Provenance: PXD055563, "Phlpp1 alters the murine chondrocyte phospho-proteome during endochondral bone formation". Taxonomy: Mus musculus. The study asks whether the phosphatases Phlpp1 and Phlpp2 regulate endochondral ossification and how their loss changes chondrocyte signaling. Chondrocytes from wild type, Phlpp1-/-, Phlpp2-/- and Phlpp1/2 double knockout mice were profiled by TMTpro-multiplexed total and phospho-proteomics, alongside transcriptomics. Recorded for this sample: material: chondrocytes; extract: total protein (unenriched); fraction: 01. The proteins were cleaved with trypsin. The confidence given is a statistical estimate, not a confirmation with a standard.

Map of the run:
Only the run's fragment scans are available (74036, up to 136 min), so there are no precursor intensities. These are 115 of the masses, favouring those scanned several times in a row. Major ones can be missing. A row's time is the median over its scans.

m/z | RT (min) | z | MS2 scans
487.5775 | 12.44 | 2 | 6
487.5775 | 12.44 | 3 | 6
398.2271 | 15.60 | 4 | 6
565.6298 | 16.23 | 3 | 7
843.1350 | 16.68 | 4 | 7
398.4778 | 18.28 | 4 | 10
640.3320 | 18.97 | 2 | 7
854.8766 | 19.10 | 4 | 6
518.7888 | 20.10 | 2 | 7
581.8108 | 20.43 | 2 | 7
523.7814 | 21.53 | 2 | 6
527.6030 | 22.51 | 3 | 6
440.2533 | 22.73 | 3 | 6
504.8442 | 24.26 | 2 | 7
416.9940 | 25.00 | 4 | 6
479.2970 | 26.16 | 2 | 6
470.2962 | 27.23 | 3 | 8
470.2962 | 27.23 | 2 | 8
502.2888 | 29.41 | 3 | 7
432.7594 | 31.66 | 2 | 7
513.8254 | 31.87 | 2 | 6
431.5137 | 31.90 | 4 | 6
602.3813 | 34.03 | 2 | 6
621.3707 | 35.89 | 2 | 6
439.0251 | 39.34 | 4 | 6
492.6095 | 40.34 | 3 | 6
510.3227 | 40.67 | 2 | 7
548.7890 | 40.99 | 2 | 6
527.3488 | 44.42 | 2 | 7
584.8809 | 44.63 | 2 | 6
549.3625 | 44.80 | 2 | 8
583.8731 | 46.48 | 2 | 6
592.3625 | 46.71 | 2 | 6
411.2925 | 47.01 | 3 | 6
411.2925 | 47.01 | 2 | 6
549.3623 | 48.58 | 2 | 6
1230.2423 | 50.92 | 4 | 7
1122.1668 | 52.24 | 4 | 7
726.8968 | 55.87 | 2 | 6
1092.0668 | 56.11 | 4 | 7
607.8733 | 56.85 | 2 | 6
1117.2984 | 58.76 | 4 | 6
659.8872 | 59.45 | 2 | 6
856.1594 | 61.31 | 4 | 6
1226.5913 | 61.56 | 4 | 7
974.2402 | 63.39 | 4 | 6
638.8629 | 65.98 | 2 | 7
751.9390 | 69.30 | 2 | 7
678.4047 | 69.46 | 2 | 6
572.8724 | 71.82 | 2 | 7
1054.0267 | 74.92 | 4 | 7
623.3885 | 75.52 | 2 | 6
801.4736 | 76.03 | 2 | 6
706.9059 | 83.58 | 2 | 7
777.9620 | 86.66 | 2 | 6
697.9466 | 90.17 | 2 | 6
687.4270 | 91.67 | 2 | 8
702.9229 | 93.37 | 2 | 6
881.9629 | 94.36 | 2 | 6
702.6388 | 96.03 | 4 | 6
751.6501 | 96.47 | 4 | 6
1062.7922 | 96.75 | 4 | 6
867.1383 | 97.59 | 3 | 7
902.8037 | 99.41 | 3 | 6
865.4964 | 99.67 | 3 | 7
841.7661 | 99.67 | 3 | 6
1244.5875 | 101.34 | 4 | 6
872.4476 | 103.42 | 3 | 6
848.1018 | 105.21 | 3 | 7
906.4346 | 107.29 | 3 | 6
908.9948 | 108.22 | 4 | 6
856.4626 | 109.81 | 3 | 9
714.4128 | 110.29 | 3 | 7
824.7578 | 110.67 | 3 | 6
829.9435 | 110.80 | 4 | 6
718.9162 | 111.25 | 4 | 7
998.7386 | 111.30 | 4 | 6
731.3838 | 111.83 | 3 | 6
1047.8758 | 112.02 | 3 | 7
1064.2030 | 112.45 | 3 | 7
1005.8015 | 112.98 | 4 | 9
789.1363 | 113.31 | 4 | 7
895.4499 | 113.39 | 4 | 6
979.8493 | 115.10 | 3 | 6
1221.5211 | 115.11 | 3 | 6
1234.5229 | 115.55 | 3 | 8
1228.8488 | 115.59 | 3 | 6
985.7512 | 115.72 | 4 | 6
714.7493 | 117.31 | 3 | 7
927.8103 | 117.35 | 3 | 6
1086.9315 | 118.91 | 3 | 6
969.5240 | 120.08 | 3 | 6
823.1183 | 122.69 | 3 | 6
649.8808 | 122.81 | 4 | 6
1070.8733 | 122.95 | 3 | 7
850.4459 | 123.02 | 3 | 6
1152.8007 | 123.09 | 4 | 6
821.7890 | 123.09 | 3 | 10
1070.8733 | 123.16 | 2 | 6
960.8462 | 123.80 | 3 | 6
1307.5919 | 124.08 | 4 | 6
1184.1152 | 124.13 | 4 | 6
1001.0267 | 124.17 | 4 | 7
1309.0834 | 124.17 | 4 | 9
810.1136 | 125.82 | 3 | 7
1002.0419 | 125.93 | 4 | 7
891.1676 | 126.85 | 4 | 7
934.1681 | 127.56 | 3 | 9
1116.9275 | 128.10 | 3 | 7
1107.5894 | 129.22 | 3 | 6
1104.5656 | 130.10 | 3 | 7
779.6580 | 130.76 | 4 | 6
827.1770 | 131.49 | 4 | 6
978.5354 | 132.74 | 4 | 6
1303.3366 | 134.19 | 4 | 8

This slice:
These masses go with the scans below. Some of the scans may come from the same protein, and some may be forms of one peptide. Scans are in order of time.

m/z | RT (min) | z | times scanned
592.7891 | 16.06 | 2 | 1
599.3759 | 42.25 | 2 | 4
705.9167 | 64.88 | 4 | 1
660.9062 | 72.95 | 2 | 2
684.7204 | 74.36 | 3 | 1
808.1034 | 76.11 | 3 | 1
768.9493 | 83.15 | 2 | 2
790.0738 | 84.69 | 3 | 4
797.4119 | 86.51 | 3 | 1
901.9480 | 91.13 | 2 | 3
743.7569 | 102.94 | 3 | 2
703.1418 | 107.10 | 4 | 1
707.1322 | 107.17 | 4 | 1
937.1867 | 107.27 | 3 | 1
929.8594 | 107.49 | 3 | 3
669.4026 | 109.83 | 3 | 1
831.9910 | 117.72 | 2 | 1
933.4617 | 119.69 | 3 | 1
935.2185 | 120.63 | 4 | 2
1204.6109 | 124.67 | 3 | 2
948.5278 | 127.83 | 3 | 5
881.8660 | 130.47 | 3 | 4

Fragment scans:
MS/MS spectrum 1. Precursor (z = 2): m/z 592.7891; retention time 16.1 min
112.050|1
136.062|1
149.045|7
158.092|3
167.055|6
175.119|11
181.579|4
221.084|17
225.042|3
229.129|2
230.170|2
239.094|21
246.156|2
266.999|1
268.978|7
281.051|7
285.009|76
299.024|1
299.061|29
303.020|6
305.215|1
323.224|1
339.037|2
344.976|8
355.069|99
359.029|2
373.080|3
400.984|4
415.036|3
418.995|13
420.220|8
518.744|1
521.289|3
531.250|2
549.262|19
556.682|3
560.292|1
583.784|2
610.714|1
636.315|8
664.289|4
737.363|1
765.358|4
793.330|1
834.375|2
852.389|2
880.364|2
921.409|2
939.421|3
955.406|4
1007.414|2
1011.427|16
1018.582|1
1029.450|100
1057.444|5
ID: [+304.2071]-SEDESSAR (0.90)
From: Heparan-sulfate 6-O-sulfotransferase 2 (Hs6st2, Q80UW0)
Labelled peaks: 158.092 is y(1)-NH3 | 175.119 is y(1) | 229.129 is y(2)-NH3 | 246.156 is y(2) | 305.215 is intact tag | 420.220 is y(4) | 521.289 is b(2) | 531.250 is y(5)-H2O | 549.262 is y(5) | 583.784 is precursor-H2O 2+ | 636.315 is b(3) | 664.289 is y(6) | 737.363 is a(4) | 765.358 is b(4) | 793.330 is y(7) | 834.375 is b(5)-H2O | 852.389 is b(5) | 921.409 is b(6)-H2O | 939.421 is b(6)

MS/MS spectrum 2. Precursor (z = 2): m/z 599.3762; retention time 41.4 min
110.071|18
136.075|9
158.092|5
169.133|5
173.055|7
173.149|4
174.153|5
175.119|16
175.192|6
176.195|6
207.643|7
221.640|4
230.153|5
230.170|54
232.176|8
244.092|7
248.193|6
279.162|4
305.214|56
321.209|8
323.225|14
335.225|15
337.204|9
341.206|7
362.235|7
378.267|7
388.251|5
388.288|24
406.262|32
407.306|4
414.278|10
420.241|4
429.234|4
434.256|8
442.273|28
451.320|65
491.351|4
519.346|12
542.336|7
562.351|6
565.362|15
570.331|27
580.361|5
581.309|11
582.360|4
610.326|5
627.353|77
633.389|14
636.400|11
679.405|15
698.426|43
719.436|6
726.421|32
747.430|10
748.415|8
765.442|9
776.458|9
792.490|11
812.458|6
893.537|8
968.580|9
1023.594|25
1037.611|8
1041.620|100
ID: unidentified

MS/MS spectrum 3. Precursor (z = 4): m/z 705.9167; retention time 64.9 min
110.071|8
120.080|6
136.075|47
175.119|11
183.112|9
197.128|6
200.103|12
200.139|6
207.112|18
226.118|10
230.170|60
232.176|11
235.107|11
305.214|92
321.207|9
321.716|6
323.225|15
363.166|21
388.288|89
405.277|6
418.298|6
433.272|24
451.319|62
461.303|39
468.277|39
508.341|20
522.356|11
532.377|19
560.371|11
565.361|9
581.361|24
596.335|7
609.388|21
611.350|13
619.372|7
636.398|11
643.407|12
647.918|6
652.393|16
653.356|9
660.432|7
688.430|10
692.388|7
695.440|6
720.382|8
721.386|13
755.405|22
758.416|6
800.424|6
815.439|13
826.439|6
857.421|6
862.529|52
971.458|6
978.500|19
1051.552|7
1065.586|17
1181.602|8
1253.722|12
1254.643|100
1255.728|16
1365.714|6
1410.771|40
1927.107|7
ID: YAQVK[+304.2071]PDGTYVK[+304.2071]PLSNK[+304.2071] (0.99)
From: Peroxisomal acyl-coenzyme A oxidase 1 (Acox1, Q9R0H0)
Labelled peaks: 136.075 is Imm-Y | 207.112 is a(2) | 235.107 is b(2) | 305.214 is intact tag | 363.166 is b(3) | 451.319 is y(1) | 565.361 is y(2) | 647.918 is y(6) 2+ | 652.393 is y(3) | 660.432 is internal QVK[+304.2071] | 695.440 is internal YVK[+304.2071] | 862.529 is y(5) | 1927.107 is y(12)

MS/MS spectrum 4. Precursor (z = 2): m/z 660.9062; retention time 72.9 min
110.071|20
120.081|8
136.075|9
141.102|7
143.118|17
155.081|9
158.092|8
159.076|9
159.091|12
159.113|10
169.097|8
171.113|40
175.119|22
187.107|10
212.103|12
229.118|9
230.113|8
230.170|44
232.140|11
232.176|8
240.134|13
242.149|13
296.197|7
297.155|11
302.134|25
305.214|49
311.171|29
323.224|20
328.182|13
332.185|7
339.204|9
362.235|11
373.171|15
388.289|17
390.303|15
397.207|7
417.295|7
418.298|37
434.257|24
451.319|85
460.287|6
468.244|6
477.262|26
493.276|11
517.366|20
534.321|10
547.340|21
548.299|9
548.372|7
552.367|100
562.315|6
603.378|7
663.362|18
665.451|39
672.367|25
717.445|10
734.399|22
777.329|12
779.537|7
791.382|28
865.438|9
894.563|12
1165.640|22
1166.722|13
ID: VAASVDLITK[+304.2071] (0.99)
From: Fatty acid synthase (Fasn, P19096)
Labelled peaks: 143.118 is a(2) | 171.113 is b(2) | 212.103 is internal AAS-H2O | 230.113 is internal AAS | 242.149 is b(3) | 302.134 is internal SVD | 305.214 is intact tag | 311.171 is b(4)-H2O | 373.171 is internal ASVD | 451.319 is y(1) | 552.367 is y(2) | 665.451 is y(3)

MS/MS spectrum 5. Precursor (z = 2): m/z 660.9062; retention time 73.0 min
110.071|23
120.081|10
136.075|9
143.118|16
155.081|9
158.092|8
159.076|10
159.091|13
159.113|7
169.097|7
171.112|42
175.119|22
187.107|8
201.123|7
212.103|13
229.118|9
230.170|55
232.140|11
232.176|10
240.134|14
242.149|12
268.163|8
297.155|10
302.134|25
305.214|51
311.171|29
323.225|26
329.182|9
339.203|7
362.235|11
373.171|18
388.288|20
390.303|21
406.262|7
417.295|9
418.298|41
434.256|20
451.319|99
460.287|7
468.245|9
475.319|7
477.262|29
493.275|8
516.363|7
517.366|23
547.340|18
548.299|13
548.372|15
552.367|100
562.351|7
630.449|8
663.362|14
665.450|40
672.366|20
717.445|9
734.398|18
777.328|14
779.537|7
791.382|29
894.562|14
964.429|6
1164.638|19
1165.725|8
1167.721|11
Same precursor as scan 4 and at about the same time. The peaks in common include scan 4's b(2), b(3), y(1), y(2) and y(3).
ID: VAASVDLITK[+304.2071] (0.99)
From: Fatty acid synthase (Fasn, P19096)
Labelled peaks: 143.118 is a(2) | 171.112 is b(2) | 242.149 is b(3) | 302.134 is internal SVD | 305.214 is intact tag | 311.171 is b(4)-H2O | 329.182 is b(4) | 373.171 is internal ASVD | 451.319 is y(1) | 552.367 is y(2) | 665.450 is y(3)

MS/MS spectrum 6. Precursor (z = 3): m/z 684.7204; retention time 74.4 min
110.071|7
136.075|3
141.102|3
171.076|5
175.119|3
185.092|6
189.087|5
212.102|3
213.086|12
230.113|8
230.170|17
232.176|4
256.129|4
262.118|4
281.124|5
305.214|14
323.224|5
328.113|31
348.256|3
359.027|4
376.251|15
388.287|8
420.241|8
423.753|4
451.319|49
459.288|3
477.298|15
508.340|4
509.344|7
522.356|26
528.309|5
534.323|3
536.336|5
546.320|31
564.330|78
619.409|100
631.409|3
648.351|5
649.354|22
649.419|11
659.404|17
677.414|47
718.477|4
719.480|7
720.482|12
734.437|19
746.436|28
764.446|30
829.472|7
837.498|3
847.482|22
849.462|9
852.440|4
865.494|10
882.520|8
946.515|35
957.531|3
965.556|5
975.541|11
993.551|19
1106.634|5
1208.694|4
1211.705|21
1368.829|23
ID: [+304.2071]-ATSISTQLPDDPAK[+304.2071] (0.99)
From: Dynactin subunit 4 (Dctn4, Q8CBY8)
Labelled peaks: 171.076 is internal TS-H2O | 185.092 is internal PD-CO | 189.087 is internal TS | 212.102 is internal TQ-H2O | 213.086 is internal PD | 230.113 is internal TQ | 305.214 is intact tag | 328.113 is internal PDD | 348.256 is a(1) | 376.251 is b(1) | 451.319 is y(1) | 459.288 is b(2)-H2O | 477.298 is b(2) | 522.356 is y(2) | 536.336 is a(3) | 546.320 is b(3)-H2O | 564.330 is b(3) | 619.409 is y(3) | 649.419 is a(4) | 659.404 is b(4)-H2O | 677.414 is b(4) | 734.437 is y(4) | 746.436 is b(5)-H2O | 764.446 is b(5) | 837.498 is a(6) | 847.482 is b(6)-H2O | 849.462 is y(5) | 865.494 is b(6) | 946.515 is y(6) | 965.556 is a(7) | 975.541 is b(7)-H2O | 993.551 is b(7) | 1106.634 is b(8)

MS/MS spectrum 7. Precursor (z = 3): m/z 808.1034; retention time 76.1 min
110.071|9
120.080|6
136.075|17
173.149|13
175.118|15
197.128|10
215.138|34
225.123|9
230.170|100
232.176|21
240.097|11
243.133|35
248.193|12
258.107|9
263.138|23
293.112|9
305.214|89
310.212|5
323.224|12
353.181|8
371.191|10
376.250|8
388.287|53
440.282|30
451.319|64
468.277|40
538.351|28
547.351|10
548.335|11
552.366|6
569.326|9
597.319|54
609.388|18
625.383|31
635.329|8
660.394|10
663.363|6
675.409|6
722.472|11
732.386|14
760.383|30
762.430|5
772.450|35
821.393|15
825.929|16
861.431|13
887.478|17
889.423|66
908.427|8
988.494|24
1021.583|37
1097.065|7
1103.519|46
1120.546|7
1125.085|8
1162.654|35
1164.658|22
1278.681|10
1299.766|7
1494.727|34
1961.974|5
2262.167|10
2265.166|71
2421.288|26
ID: [+304.2071]-YEYEVDK[+304.2071]DFSSK[+304.2071] (0.99)
From: Endoplasmic reticulum-Golgi intermediate compartment protein 2 (Ergic2, Q9CR89)
Labelled peaks: 120.080 is Imm-F | 136.075 is Imm-Y | 305.214 is intact tag | 440.282 is a(1) | 451.319 is y(1) | 468.277 is b(1) | 538.351 is y(2) | 569.326 is a(2) | 597.319 is b(2) | 625.383 is y(3) | 660.394 is y(6) 2+ | 663.363 is internal DK[+304.2071]D | 732.386 is a(3) | 760.383 is b(3) | 762.430 is internal VDK[+304.2071]D | 772.450 is y(4) | 825.929 is b(8) 2+ | 861.431 is a(4) | 887.478 is y(5) | 889.423 is b(4) | 988.494 is b(5) | 1103.519 is b(6)

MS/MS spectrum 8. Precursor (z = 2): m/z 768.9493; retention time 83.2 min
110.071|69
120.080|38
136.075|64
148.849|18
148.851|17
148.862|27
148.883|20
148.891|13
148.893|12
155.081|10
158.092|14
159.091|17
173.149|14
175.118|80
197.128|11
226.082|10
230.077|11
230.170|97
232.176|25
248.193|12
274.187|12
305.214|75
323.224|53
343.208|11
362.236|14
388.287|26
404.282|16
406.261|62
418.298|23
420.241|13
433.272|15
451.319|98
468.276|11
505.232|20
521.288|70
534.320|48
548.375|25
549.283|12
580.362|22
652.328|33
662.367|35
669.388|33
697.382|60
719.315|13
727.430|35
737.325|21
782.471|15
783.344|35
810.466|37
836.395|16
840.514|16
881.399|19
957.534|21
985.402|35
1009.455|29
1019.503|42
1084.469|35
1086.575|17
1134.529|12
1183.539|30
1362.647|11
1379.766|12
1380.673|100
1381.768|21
ID: [+304.2071]-TQYLFEK[+304.2071] (0.99)
From: Heparan-sulfate 6-O-sulfotransferase 2 (Hs6st2, Q80UW0)
Labelled peaks: 120.080 is Imm-F | 136.075 is Imm-Y | 305.214 is intact tag | 406.261 is b(1) | 451.319 is y(1) | 534.320 is b(2) | 580.362 is y(2) | 669.388 is a(3) | 697.382 is b(3) | 727.430 is y(3) | 782.471 is a(4) | 810.466 is b(4) | 840.514 is y(4) | 957.534 is b(5) | 1086.575 is b(6)

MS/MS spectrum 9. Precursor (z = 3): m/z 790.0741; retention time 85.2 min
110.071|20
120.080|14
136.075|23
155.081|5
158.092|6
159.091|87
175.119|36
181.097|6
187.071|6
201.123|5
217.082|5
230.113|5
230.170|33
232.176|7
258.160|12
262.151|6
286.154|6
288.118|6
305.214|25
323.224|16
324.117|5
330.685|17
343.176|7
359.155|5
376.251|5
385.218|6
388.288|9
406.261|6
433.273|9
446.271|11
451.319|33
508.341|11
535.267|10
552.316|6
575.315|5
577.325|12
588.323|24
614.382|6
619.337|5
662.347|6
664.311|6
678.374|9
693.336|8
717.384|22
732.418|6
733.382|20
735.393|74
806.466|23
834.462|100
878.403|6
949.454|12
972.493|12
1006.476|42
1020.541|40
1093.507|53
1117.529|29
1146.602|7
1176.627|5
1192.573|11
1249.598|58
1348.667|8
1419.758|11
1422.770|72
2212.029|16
ID: [+304.2071]-GTNTGVWVGVSGSEASEALSR (0.98)
From: Fatty acid synthase (Fasn, P19096)
Labelled peaks: 158.092 is y(1)-NH3 | 159.091 is Imm-W | 175.119 is y(1) | 201.123 is internal LS | 217.082 is internal SE | 258.160 is internal VW-CO | 262.151 is y(2) | 286.154 is internal VW | 288.118 is internal SEA | 305.214 is intact tag | 343.176 is internal GVW | 359.155 is internal ASEA | 446.271 is y(4) | 575.315 is y(5) | 577.325 is b(3) | 662.347 is y(6) | 678.374 is b(4) | 717.384 is b(5)-H2O | 733.382 is y(7) | 735.393 is b(5) | 806.466 is a(6) | 834.462 is b(6) | 949.454 is y(9) | 1006.476 is y(10) | 1020.541 is b(7) | 1093.507 is y(11) | 1176.627 is b(9) | 1192.573 is y(12) | 1249.598 is y(13) | 1348.667 is y(14) | 1419.758 is b(12)

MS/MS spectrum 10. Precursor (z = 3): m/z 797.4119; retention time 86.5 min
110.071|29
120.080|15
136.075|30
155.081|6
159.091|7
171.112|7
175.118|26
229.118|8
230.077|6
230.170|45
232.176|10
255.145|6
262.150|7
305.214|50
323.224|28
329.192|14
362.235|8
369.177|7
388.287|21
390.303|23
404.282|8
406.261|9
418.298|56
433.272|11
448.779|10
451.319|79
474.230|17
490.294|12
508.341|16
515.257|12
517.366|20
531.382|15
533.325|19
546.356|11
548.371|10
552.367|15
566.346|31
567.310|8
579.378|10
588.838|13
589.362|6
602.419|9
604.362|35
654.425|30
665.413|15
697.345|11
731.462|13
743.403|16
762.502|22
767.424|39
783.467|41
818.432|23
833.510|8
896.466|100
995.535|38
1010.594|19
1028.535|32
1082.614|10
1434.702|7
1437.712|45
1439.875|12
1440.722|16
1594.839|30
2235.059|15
ID: [+304.2071]-IDAYEVVEGSNDEVDK[+304.2071] (0.99)
From: Pleckstrin homology domain-containing family G member 5 (Plekhg5, Q66T02)
Labelled peaks: 136.075 is Imm-Y | 305.214 is intact tag | 390.303 is a(1) | 418.298 is b(1) | 451.319 is y(1) | 533.325 is b(2) | 566.346 is y(2) | 604.362 is b(3) | 665.413 is y(3) | 767.424 is b(4) | 896.466 is b(5) | 995.535 is b(6)

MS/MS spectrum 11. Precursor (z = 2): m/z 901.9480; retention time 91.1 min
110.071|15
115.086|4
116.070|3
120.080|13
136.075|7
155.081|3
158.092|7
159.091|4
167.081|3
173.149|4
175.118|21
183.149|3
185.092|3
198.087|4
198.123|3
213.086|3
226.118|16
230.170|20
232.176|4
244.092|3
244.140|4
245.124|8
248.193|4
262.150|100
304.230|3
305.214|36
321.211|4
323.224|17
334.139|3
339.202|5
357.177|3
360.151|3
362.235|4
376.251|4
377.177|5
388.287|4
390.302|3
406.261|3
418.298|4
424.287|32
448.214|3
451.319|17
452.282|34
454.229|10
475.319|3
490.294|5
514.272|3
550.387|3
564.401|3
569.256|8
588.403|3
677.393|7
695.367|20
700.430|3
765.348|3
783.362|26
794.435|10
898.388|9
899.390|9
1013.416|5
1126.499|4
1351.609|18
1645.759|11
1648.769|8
ID: [+304.2071]-FPQLDDTSFAN[+0.9840]SR (0.99)
From: Fatty acid synthase (Fasn, P19096)
Labelled peaks: 120.080 is Imm-F | 158.092 is y(1)-NH3 | 175.118 is y(1) | 198.123 is internal PQ-CO | 226.118 is internal PQ | 244.140 is y(2)-H2O | 245.124 is y(2)-NH3 | 262.150 is y(2) | 305.214 is intact tag | 334.139 is internal FAN[+0.9840] | 339.202 is internal PQL | 357.177 is internal QLD | 360.151 is y(3)-NH3 | 377.177 is y(3) | 424.287 is a(1) | 448.214 is y(4) | 452.282 is b(1) | 454.229 is internal PQLD | 569.256 is internal PQLDD | 677.393 is b(3) | 765.348 is y(7)-H2O | 783.362 is y(7) | 898.388 is y(8) | 899.390 is y(8) M+1 | 1013.416 is y(9) | 1126.499 is y(10) | 1351.609 is y(12)

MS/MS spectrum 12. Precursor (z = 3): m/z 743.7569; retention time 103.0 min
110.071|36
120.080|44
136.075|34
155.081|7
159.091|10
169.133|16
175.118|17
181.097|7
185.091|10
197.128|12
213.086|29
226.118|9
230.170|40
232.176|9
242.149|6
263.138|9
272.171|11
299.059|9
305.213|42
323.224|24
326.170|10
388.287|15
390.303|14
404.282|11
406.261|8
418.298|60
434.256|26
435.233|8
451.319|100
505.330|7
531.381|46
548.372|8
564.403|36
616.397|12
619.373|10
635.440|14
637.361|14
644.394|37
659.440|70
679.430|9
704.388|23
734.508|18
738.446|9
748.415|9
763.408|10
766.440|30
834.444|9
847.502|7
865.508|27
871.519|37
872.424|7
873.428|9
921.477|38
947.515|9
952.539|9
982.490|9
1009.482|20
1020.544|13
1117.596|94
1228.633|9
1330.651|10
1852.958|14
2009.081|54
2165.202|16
ID: [+304.2071]-LLQPDLQPVSASQLYPR (0.99)
From: Dynactin subunit 4 (Dctn4, Q8CBY8)
Labelled peaks: 136.075 is Imm-Y | 175.118 is y(1) | 272.171 is y(2) | 305.213 is intact tag | 326.170 is internal PDL | 390.303 is a(1) | 418.298 is b(1) | 435.233 is y(3) | 531.381 is b(2) | 659.440 is b(3) | 763.408 is y(6) | 834.444 is y(7) | 871.519 is b(5) | 921.477 is y(8) | 1020.544 is y(9) | 1117.596 is y(10) | 1228.633 is y(11)-NH3

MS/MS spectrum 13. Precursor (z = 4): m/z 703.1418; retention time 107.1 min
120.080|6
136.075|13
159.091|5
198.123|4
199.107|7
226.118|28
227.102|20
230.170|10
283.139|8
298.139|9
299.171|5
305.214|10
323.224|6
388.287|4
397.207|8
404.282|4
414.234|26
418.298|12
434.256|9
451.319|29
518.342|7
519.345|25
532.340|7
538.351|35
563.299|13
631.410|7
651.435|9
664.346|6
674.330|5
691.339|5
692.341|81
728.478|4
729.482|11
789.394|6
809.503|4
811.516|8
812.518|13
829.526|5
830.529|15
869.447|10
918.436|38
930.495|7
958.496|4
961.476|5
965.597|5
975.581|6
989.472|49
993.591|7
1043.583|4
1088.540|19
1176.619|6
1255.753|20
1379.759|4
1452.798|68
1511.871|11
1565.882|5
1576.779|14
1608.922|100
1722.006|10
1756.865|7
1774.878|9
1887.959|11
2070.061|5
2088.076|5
ID: unidentified

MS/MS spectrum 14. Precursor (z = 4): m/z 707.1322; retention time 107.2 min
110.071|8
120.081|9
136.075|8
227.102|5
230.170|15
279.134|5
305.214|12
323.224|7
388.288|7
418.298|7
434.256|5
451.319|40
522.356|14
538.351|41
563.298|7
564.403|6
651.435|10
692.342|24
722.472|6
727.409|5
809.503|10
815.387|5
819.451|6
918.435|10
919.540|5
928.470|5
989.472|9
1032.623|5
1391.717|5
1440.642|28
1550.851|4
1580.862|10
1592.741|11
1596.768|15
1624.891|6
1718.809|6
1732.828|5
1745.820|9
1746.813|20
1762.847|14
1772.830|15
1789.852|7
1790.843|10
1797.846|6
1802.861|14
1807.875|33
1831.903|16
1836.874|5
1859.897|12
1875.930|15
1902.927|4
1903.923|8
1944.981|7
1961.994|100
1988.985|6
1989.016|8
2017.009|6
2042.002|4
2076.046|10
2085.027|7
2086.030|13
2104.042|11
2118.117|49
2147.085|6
ID: none found

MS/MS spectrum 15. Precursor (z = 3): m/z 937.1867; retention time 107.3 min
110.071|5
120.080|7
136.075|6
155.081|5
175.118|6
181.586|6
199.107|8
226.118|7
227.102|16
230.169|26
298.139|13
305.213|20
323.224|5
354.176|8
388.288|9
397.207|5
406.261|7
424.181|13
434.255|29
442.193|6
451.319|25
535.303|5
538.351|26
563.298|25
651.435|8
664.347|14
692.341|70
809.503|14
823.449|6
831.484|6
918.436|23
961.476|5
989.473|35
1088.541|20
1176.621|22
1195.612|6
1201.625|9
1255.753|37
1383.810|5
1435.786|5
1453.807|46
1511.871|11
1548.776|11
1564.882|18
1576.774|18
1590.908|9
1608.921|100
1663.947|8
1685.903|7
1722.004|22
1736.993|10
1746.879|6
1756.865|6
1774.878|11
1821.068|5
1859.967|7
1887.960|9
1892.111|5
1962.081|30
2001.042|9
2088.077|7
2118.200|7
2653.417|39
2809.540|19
ID: unassigned

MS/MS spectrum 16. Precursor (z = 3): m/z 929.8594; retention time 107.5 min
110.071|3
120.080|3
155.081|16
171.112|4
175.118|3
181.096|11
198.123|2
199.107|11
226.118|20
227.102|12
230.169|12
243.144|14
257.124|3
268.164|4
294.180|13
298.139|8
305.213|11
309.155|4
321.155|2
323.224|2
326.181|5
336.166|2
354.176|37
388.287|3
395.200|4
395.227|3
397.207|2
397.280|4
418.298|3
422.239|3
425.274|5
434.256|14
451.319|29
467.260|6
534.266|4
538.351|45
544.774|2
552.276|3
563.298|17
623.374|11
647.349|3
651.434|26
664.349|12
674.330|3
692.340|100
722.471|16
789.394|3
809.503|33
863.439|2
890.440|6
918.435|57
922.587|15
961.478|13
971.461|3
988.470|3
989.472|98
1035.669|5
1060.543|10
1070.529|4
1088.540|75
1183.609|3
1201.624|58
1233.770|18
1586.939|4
ID: [+304.2071]-EEEPEAVLPGAQPTLISAISK[+304.2071] (0.99)
From: Fatty acid synthase (Fasn, P19096)
Labelled peaks: 155.081 is internal PG | 171.112 is internal AV | 181.096 is internal PT-H2O | 198.123 is internal QP-CO | 199.107 is internal PT | 226.118 is internal QP | 227.102 is internal EP | 257.124 is internal GAQ | 268.164 is internal LPG | 298.139 is internal PEA | 305.213 is intact tag | 354.176 is internal PGAQ | 397.207 is internal PEAV | 425.274 is internal PTLI | 434.256 is b(1) | 451.319 is y(1) | 538.351 is y(2) | 552.276 is internal PGAQPT | 563.298 is b(2) | 651.434 is y(3) | 664.349 is a(3) | 674.330 is b(3)-H2O | 692.340 is b(3) | 722.471 is y(4) | 789.394 is b(4) | 809.503 is y(5) | 890.440 is a(5) | 918.435 is b(5) | 922.587 is y(6) | 961.478 is a(6) | 971.461 is b(6)-H2O | 989.472 is b(6) | 1035.669 is y(7) | 1060.543 is a(7) | 1070.529 is b(7)-H2O | 1088.540 is b(7) | 1183.609 is b(8)-H2O | 1201.624 is b(8) | 1233.770 is y(9) | 1586.939 is y(13)

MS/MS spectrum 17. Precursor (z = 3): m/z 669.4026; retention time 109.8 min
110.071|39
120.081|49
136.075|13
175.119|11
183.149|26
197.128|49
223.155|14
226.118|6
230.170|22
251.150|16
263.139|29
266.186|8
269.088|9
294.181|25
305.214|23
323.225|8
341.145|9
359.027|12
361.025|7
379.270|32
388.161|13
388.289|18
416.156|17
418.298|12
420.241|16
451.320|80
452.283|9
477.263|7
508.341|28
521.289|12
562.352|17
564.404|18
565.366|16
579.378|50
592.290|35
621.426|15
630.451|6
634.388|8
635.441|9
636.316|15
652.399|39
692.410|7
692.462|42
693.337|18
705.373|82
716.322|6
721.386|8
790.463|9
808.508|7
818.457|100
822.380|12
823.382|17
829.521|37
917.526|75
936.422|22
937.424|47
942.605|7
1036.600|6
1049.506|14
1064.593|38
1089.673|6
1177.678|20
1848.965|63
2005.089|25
ID: [+304.2071]-GDDLIVFLHIQK[+304.2071] (0.98)
From: Heparan-sulfate 6-O-sulfotransferase 2 (Hs6st2, Q80UW0)
Labelled peaks: 110.071 is Imm-H | 120.081 is Imm-F | 223.155 is internal LH-CO | 251.150 is internal LH | 305.214 is intact tag | 451.320 is y(1) | 477.263 is b(2) | 562.352 is y(2)-NH3 | 579.378 is y(2) | 592.290 is b(3) | 692.462 is y(3) | 705.373 is b(4) | 790.463 is a(5) | 818.457 is b(5) | 829.521 is y(4) | 917.526 is b(6) | 942.605 is y(5) | 1036.600 is a(7) | 1064.593 is b(7) | 1089.673 is y(6) | 1177.678 is b(8)

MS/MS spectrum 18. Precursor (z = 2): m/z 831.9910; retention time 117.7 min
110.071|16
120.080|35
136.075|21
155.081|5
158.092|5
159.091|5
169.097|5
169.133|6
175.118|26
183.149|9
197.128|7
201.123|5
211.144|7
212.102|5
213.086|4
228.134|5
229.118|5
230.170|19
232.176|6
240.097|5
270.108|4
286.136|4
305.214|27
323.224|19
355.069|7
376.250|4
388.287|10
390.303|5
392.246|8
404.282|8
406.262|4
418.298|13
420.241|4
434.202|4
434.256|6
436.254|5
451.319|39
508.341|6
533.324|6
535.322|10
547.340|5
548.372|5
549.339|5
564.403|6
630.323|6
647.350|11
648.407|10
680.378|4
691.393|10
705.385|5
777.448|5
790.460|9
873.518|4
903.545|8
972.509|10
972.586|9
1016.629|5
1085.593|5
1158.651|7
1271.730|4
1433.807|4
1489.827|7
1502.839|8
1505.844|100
ID: [+304.2071]-SLGEVLLPVFER (0.99)
From: Pleckstrin homology domain-containing family G member 5 (Plekhg5, Q66T02)
Labelled peaks: 120.080 is Imm-F | 158.092 is y(1)-NH3 | 175.118 is y(1) | 305.214 is intact tag | 392.246 is b(1) | 434.202 is y(3)-NH3 | 630.323 is y(5)-NH3 | 647.350 is y(5) | 691.393 is b(4) | 790.460 is b(5) | 873.518 is y(7) | 903.545 is b(6) | 972.586 is y(8) | 1016.629 is b(7) | 1158.651 is y(10) | 1271.730 is y(11)

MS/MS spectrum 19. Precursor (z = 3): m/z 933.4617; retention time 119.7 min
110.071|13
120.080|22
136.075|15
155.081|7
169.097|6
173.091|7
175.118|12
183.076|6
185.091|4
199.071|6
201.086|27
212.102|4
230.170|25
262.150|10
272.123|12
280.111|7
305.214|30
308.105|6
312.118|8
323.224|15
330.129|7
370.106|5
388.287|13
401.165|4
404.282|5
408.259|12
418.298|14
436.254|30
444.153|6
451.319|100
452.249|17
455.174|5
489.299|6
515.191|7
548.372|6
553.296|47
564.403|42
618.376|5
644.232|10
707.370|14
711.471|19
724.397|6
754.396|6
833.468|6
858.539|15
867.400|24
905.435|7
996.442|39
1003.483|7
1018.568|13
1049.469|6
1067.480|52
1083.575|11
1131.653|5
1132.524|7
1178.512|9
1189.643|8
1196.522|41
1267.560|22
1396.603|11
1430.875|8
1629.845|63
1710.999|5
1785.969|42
ID: [+304.2071]-M[+15.9949]TPGC[+57.0215]EAEAEAEALC[+57.0215]FFIK[+304.2071] (0.99)
From: Fatty acid synthase (Fasn, P19096)
Labelled peaks: 120.080 is Imm-F | 155.081 is internal PG | 173.091 is internal EA-CO | 183.076 is internal EA-H2O | 201.086 is internal EA | 272.123 is internal AEA | 280.111 is internal C[+57.0215]F-CO | 305.214 is intact tag | 308.105 is internal C[+57.0215]F | 312.118 is internal EAE-H2O | 330.129 is internal EAE | 401.165 is internal EAEA | 444.153 is internal PGC[+57.0215]E | 451.319 is y(1) | 452.249 is b(1) | 455.174 is internal C[+57.0215]FF | 489.299 is b(2)-CH4SO | 515.191 is internal PGC[+57.0215]EA | 553.296 is b(2) | 564.403 is y(2) | 644.232 is internal PGC[+57.0215]EAE | 707.370 is b(4) | 711.471 is y(3) | 858.539 is y(4) | 867.400 is b(5) | 996.442 is b(6) | 1003.483 is b(7)-CH4SO | 1018.568 is y(5) | 1049.469 is b(7)-H2O | 1067.480 is b(7) | 1131.653 is y(6) | 1132.524 is b(8)-CH4SO | 1178.512 is b(8)-H2O | 1196.522 is b(8) | 1267.560 is b(9) | 1396.603 is b(10)

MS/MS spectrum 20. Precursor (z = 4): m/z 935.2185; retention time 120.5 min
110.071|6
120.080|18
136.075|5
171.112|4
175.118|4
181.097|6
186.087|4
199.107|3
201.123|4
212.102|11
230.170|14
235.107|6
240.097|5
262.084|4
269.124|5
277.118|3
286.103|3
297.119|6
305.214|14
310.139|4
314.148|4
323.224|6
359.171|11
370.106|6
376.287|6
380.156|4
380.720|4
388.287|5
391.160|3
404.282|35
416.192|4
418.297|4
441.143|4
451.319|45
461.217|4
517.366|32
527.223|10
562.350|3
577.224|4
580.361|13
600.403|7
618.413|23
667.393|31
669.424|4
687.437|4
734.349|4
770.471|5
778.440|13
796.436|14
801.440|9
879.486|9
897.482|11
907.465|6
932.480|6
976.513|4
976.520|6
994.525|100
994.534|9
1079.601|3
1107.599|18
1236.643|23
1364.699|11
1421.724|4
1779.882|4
ID: [+304.2071]-VLTC[+57.0215]TDLEQGPNFFLDFENAQPTESEK[+304.2071] (0.99)
From: CYFIP-related Rac1 interactor B (Cyrib, Q921M7)
Labelled peaks: 120.080 is Imm-F | 171.112 is internal PT-CO | 181.097 is internal PT-H2O | 186.087 is internal QG | 199.107 is internal PT | 212.102 is internal PN | 262.084 is internal TC[+57.0215] | 269.124 is internal GPN | 277.118 is internal FE | 305.214 is intact tag | 359.171 is internal PNF | 376.287 is a(1) | 391.160 is internal FEN | 404.282 is b(1) | 416.192 is internal GPNF | 451.319 is y(1) | 517.366 is b(2) | 562.350 is y(2)-H2O | 580.361 is y(2) | 600.403 is b(3)-H2O | 618.413 is b(3) | 667.393 is y(3) | 734.349 is internal PNFFLD | 778.440 is b(4) | 796.436 is y(4) | 879.486 is b(5) | 897.482 is y(5) | 976.513 is b(6)-H2O | 976.520 is y(6)-H2O | 994.525 is b(6) | 994.534 is y(6) | 1079.601 is a(7) | 1107.599 is b(7) | 1236.643 is b(8) | 1364.699 is b(9) | 1421.724 is b(10) | 1779.882 is b(13)

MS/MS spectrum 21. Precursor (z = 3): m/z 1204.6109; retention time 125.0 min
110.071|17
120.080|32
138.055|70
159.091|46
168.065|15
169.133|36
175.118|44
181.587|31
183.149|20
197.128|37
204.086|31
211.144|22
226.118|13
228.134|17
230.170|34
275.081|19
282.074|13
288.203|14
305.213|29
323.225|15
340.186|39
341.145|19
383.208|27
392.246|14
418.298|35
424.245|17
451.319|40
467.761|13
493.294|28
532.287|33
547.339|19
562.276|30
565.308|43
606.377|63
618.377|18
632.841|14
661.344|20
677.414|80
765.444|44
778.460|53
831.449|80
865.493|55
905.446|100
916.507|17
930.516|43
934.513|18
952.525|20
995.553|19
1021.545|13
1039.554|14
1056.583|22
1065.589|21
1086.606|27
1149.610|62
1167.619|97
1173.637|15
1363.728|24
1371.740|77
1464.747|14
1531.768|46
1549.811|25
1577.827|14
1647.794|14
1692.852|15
ID: [+304.2071]-STLATSSSQPVWLTAMDC[+57.0215]PTSGVVGLVNC[+57.0215]LR (0.99)
From: Fatty acid synthase (Fasn, P19096)
Labelled peaks: 159.091 is Imm-W | 169.133 is internal PV-CO | 175.118 is y(1) | 197.128 is internal PV | 226.118 is internal QP | 275.081 is internal NC[+57.0215] | 288.203 is y(2) | 305.213 is intact tag | 383.208 is internal PVW | 392.246 is b(1) | 493.294 is b(2) | 562.276 is y(4) | 606.377 is b(3) | 661.344 is y(5) | 677.414 is b(4) | 778.460 is b(5) | 831.449 is y(7) | 865.493 is b(6) | 930.516 is y(8) | 934.513 is b(7)-H2O | 952.525 is b(7) | 1021.545 is b(8)-H2O | 1039.554 is b(8) | 1086.606 is y(10) | 1149.610 is b(9)-H2O | 1167.619 is b(9) | 1173.637 is y(11) | 1363.728 is b(11) | 1371.740 is y(13) | 1531.768 is y(14) | 1549.811 is b(12)

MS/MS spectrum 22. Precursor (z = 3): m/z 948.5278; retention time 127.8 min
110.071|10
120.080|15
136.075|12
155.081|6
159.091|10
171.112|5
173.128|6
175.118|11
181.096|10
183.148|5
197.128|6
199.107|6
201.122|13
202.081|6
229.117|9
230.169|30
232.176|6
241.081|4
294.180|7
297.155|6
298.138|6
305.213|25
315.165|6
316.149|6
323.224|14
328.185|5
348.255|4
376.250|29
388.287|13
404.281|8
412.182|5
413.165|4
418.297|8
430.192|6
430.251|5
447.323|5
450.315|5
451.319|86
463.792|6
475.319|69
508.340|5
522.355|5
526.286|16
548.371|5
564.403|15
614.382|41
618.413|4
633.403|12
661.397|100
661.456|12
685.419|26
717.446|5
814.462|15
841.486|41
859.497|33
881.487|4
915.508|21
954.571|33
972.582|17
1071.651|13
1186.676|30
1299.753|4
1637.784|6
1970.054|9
ID: [+304.2071]-AVWPTLVDINSLDSLTEAYK[+304.2071] (0.99)
From: Peroxisomal acyl-coenzyme A oxidase 1 (Acox1, Q9R0H0)
Labelled peaks: 136.075 is Imm-Y | 159.091 is Imm-W | 171.112 is internal PT-CO | 173.128 is internal SL-CO | 181.096 is internal PT-H2O | 199.107 is internal PT | 201.122 is internal SL | 202.081 is internal NS | 229.117 is internal DI | 297.155 is internal INS-H2O | 298.138 is internal SLD-H2O | 305.213 is intact tag | 315.165 is internal INS | 316.149 is internal SLD | 328.185 is internal LVD | 348.255 is a(1) | 376.250 is b(1) | 430.192 is internal DINS | 447.323 is a(2) | 451.319 is y(1) | 475.319 is b(2) | 526.286 is internal PTLVD | 614.382 is y(2) | 633.403 is a(3) | 661.397 is b(3) | 685.419 is y(3) | 814.462 is y(4) | 841.486 is b(5)-H2O | 859.497 is b(5) | 915.508 is y(5) | 954.571 is b(6)-H2O | 972.582 is b(6) | 1071.651 is b(7) | 1186.676 is b(8) | 1299.753 is b(9)

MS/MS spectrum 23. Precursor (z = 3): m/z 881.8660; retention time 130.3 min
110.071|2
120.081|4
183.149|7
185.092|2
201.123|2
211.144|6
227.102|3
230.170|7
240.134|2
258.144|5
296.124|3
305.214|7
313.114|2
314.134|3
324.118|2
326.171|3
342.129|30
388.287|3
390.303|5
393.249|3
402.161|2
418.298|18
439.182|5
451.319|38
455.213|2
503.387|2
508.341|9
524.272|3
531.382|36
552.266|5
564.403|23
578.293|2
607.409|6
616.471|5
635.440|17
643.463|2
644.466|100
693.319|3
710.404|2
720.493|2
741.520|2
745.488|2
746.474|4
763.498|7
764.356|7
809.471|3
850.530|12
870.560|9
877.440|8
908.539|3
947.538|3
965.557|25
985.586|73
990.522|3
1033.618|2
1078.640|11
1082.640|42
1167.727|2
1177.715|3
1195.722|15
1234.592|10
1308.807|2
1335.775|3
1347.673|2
ID: [+304.2071]-LLLPEDPLISGLLN[+0.9840]SQALK[+304.2071] (0.99)
From: Fatty acid synthase (Fasn, P19096)
Labelled peaks: 183.149 is internal LP-CO | 201.123 is internal IS | 211.144 is internal LP | 227.102 is internal PE | 240.134 is internal ISG-H2O | 258.144 is internal ISG | 305.214 is intact tag | 324.118 is internal PED-H2O | 326.171 is internal DPL | 342.129 is internal PED | 390.303 is a(1) | 402.161 is internal N[+0.9840]SQA | 418.298 is b(1) | 439.182 is internal PEDP | 451.319 is y(1) | 455.213 is internal LPED | 503.387 is a(2) | 531.382 is b(2) | 552.266 is internal PEDPL | 564.403 is y(2) | 616.471 is a(3) | 635.440 is y(3) | 644.466 is b(3) | 741.520 is b(4) | 745.488 is y(4)-H2O | 746.474 is y(4)-NH3 | 763.498 is y(4) | 850.530 is y(5) | 870.560 is b(5) | 947.538 is y(6)-H2O | 965.557 is y(6) | 985.586 is b(6) | 1078.640 is y(7) | 1082.640 is b(7) | 1167.727 is a(8) | 1177.715 is b(8)-H2O | 1195.722 is b(8) | 1308.807 is b(9) | 1335.775 is y(10)

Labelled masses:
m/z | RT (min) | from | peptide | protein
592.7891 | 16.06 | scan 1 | [+304.2071]-SEDESSAR | Hs6st2
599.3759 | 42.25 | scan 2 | not assigned | -
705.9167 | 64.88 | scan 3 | YAQVK[+304.2071]PDGTYVK[+304.2071]PLSNK[+304.2071] | Acox1
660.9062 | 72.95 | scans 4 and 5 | VAASVDLITK[+304.2071] | Fasn
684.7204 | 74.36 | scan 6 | [+304.2071]-ATSISTQLPDDPAK[+304.2071] | Dctn4
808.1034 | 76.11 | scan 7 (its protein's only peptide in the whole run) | [+304.2071]-YEYEVDK[+304.2071]DFSSK[+304.2071] | Ergic2 (rests on one peptide)
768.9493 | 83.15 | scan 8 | [+304.2071]-TQYLFEK[+304.2071] | Hs6st2
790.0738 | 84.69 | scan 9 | [+304.2071]-GTNTGVWVGVSGSEASEALSR | Fasn
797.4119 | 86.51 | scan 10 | [+304.2071]-IDAYEVVEGSNDEVDK[+304.2071] | Plekhg5
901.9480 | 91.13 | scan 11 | [+304.2071]-FPQLDDTSFAN[+0.9840]SR | Fasn
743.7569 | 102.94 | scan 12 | [+304.2071]-LLQPDLQPVSASQLYPR | Dctn4
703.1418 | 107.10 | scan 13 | not assigned | -
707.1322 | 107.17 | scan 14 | not assigned | -
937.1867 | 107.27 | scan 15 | not assigned | -
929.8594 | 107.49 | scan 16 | [+304.2071]-EEEPEAVLPGAQPTLISAISK[+304.2071] | Fasn
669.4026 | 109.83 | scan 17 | [+304.2071]-GDDLIVFLHIQK[+304.2071] | Hs6st2
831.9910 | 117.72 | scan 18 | [+304.2071]-SLGEVLLPVFER | Plekhg5
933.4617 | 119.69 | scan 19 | [+304.2071]-M[+15.9949]TPGC[+57.0215]EAEAEAEALC[+57.0215]FFIK[+304.2071] | Fasn
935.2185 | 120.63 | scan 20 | [+304.2071]-VLTC[+57.0215]TDLEQGPNFFLDFENAQPTESEK[+304.2071] | Cyrib
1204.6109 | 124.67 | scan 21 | [+304.2071]-STLATSSSQPVWLTAMDC[+57.0215]PTSGVVGLVNC[+57.0215]LR | Fasn
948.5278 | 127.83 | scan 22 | [+304.2071]-AVWPTLVDINSLDSLTEAYK[+304.2071] | Acox1
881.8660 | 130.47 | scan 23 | [+304.2071]-LLLPEDPLISGLLN[+0.9840]SQALK[+304.2071] | Fasn

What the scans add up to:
- Scans 1, 8 and 17: 3 peptides of Heparan-sulfate 6-O-sulfotransferase 2 (Hs6st2, Q80UW0). These scans cover residues 196-203, 225-236 and 440-446 of its 612 residues.
- Scans 3 and 22: 2 peptides of Peroxisomal acyl-coenzyme A oxidase 1 (Acox1, Q9R0H0). These scans cover residues 256-272 and 469-488 of its 661 residues.
- Scans 4, 5, 9, 11, 16, 19, 21 and 23: 7 peptides of Fatty acid synthase (Fasn, P19096). These scans cover residues 102-122, 1202-1220, 1424-1454, 1705-1717, 1851-1871, 2348-2366 and 2390-2399 of its 2504 residues.
- Scans 6 and 12: 2 peptides of Dynactin subunit 4 (Dctn4, Q8CBY8). These scans cover residues 87-100 and 256-272 of its 467 residues.
- Scans 10 and 18: 2 peptides of Pleckstrin homology domain-containing family G member 5 (Plekhg5, Q66T02). These scans cover residues 167-178 and 615-630 of its 1073 residues.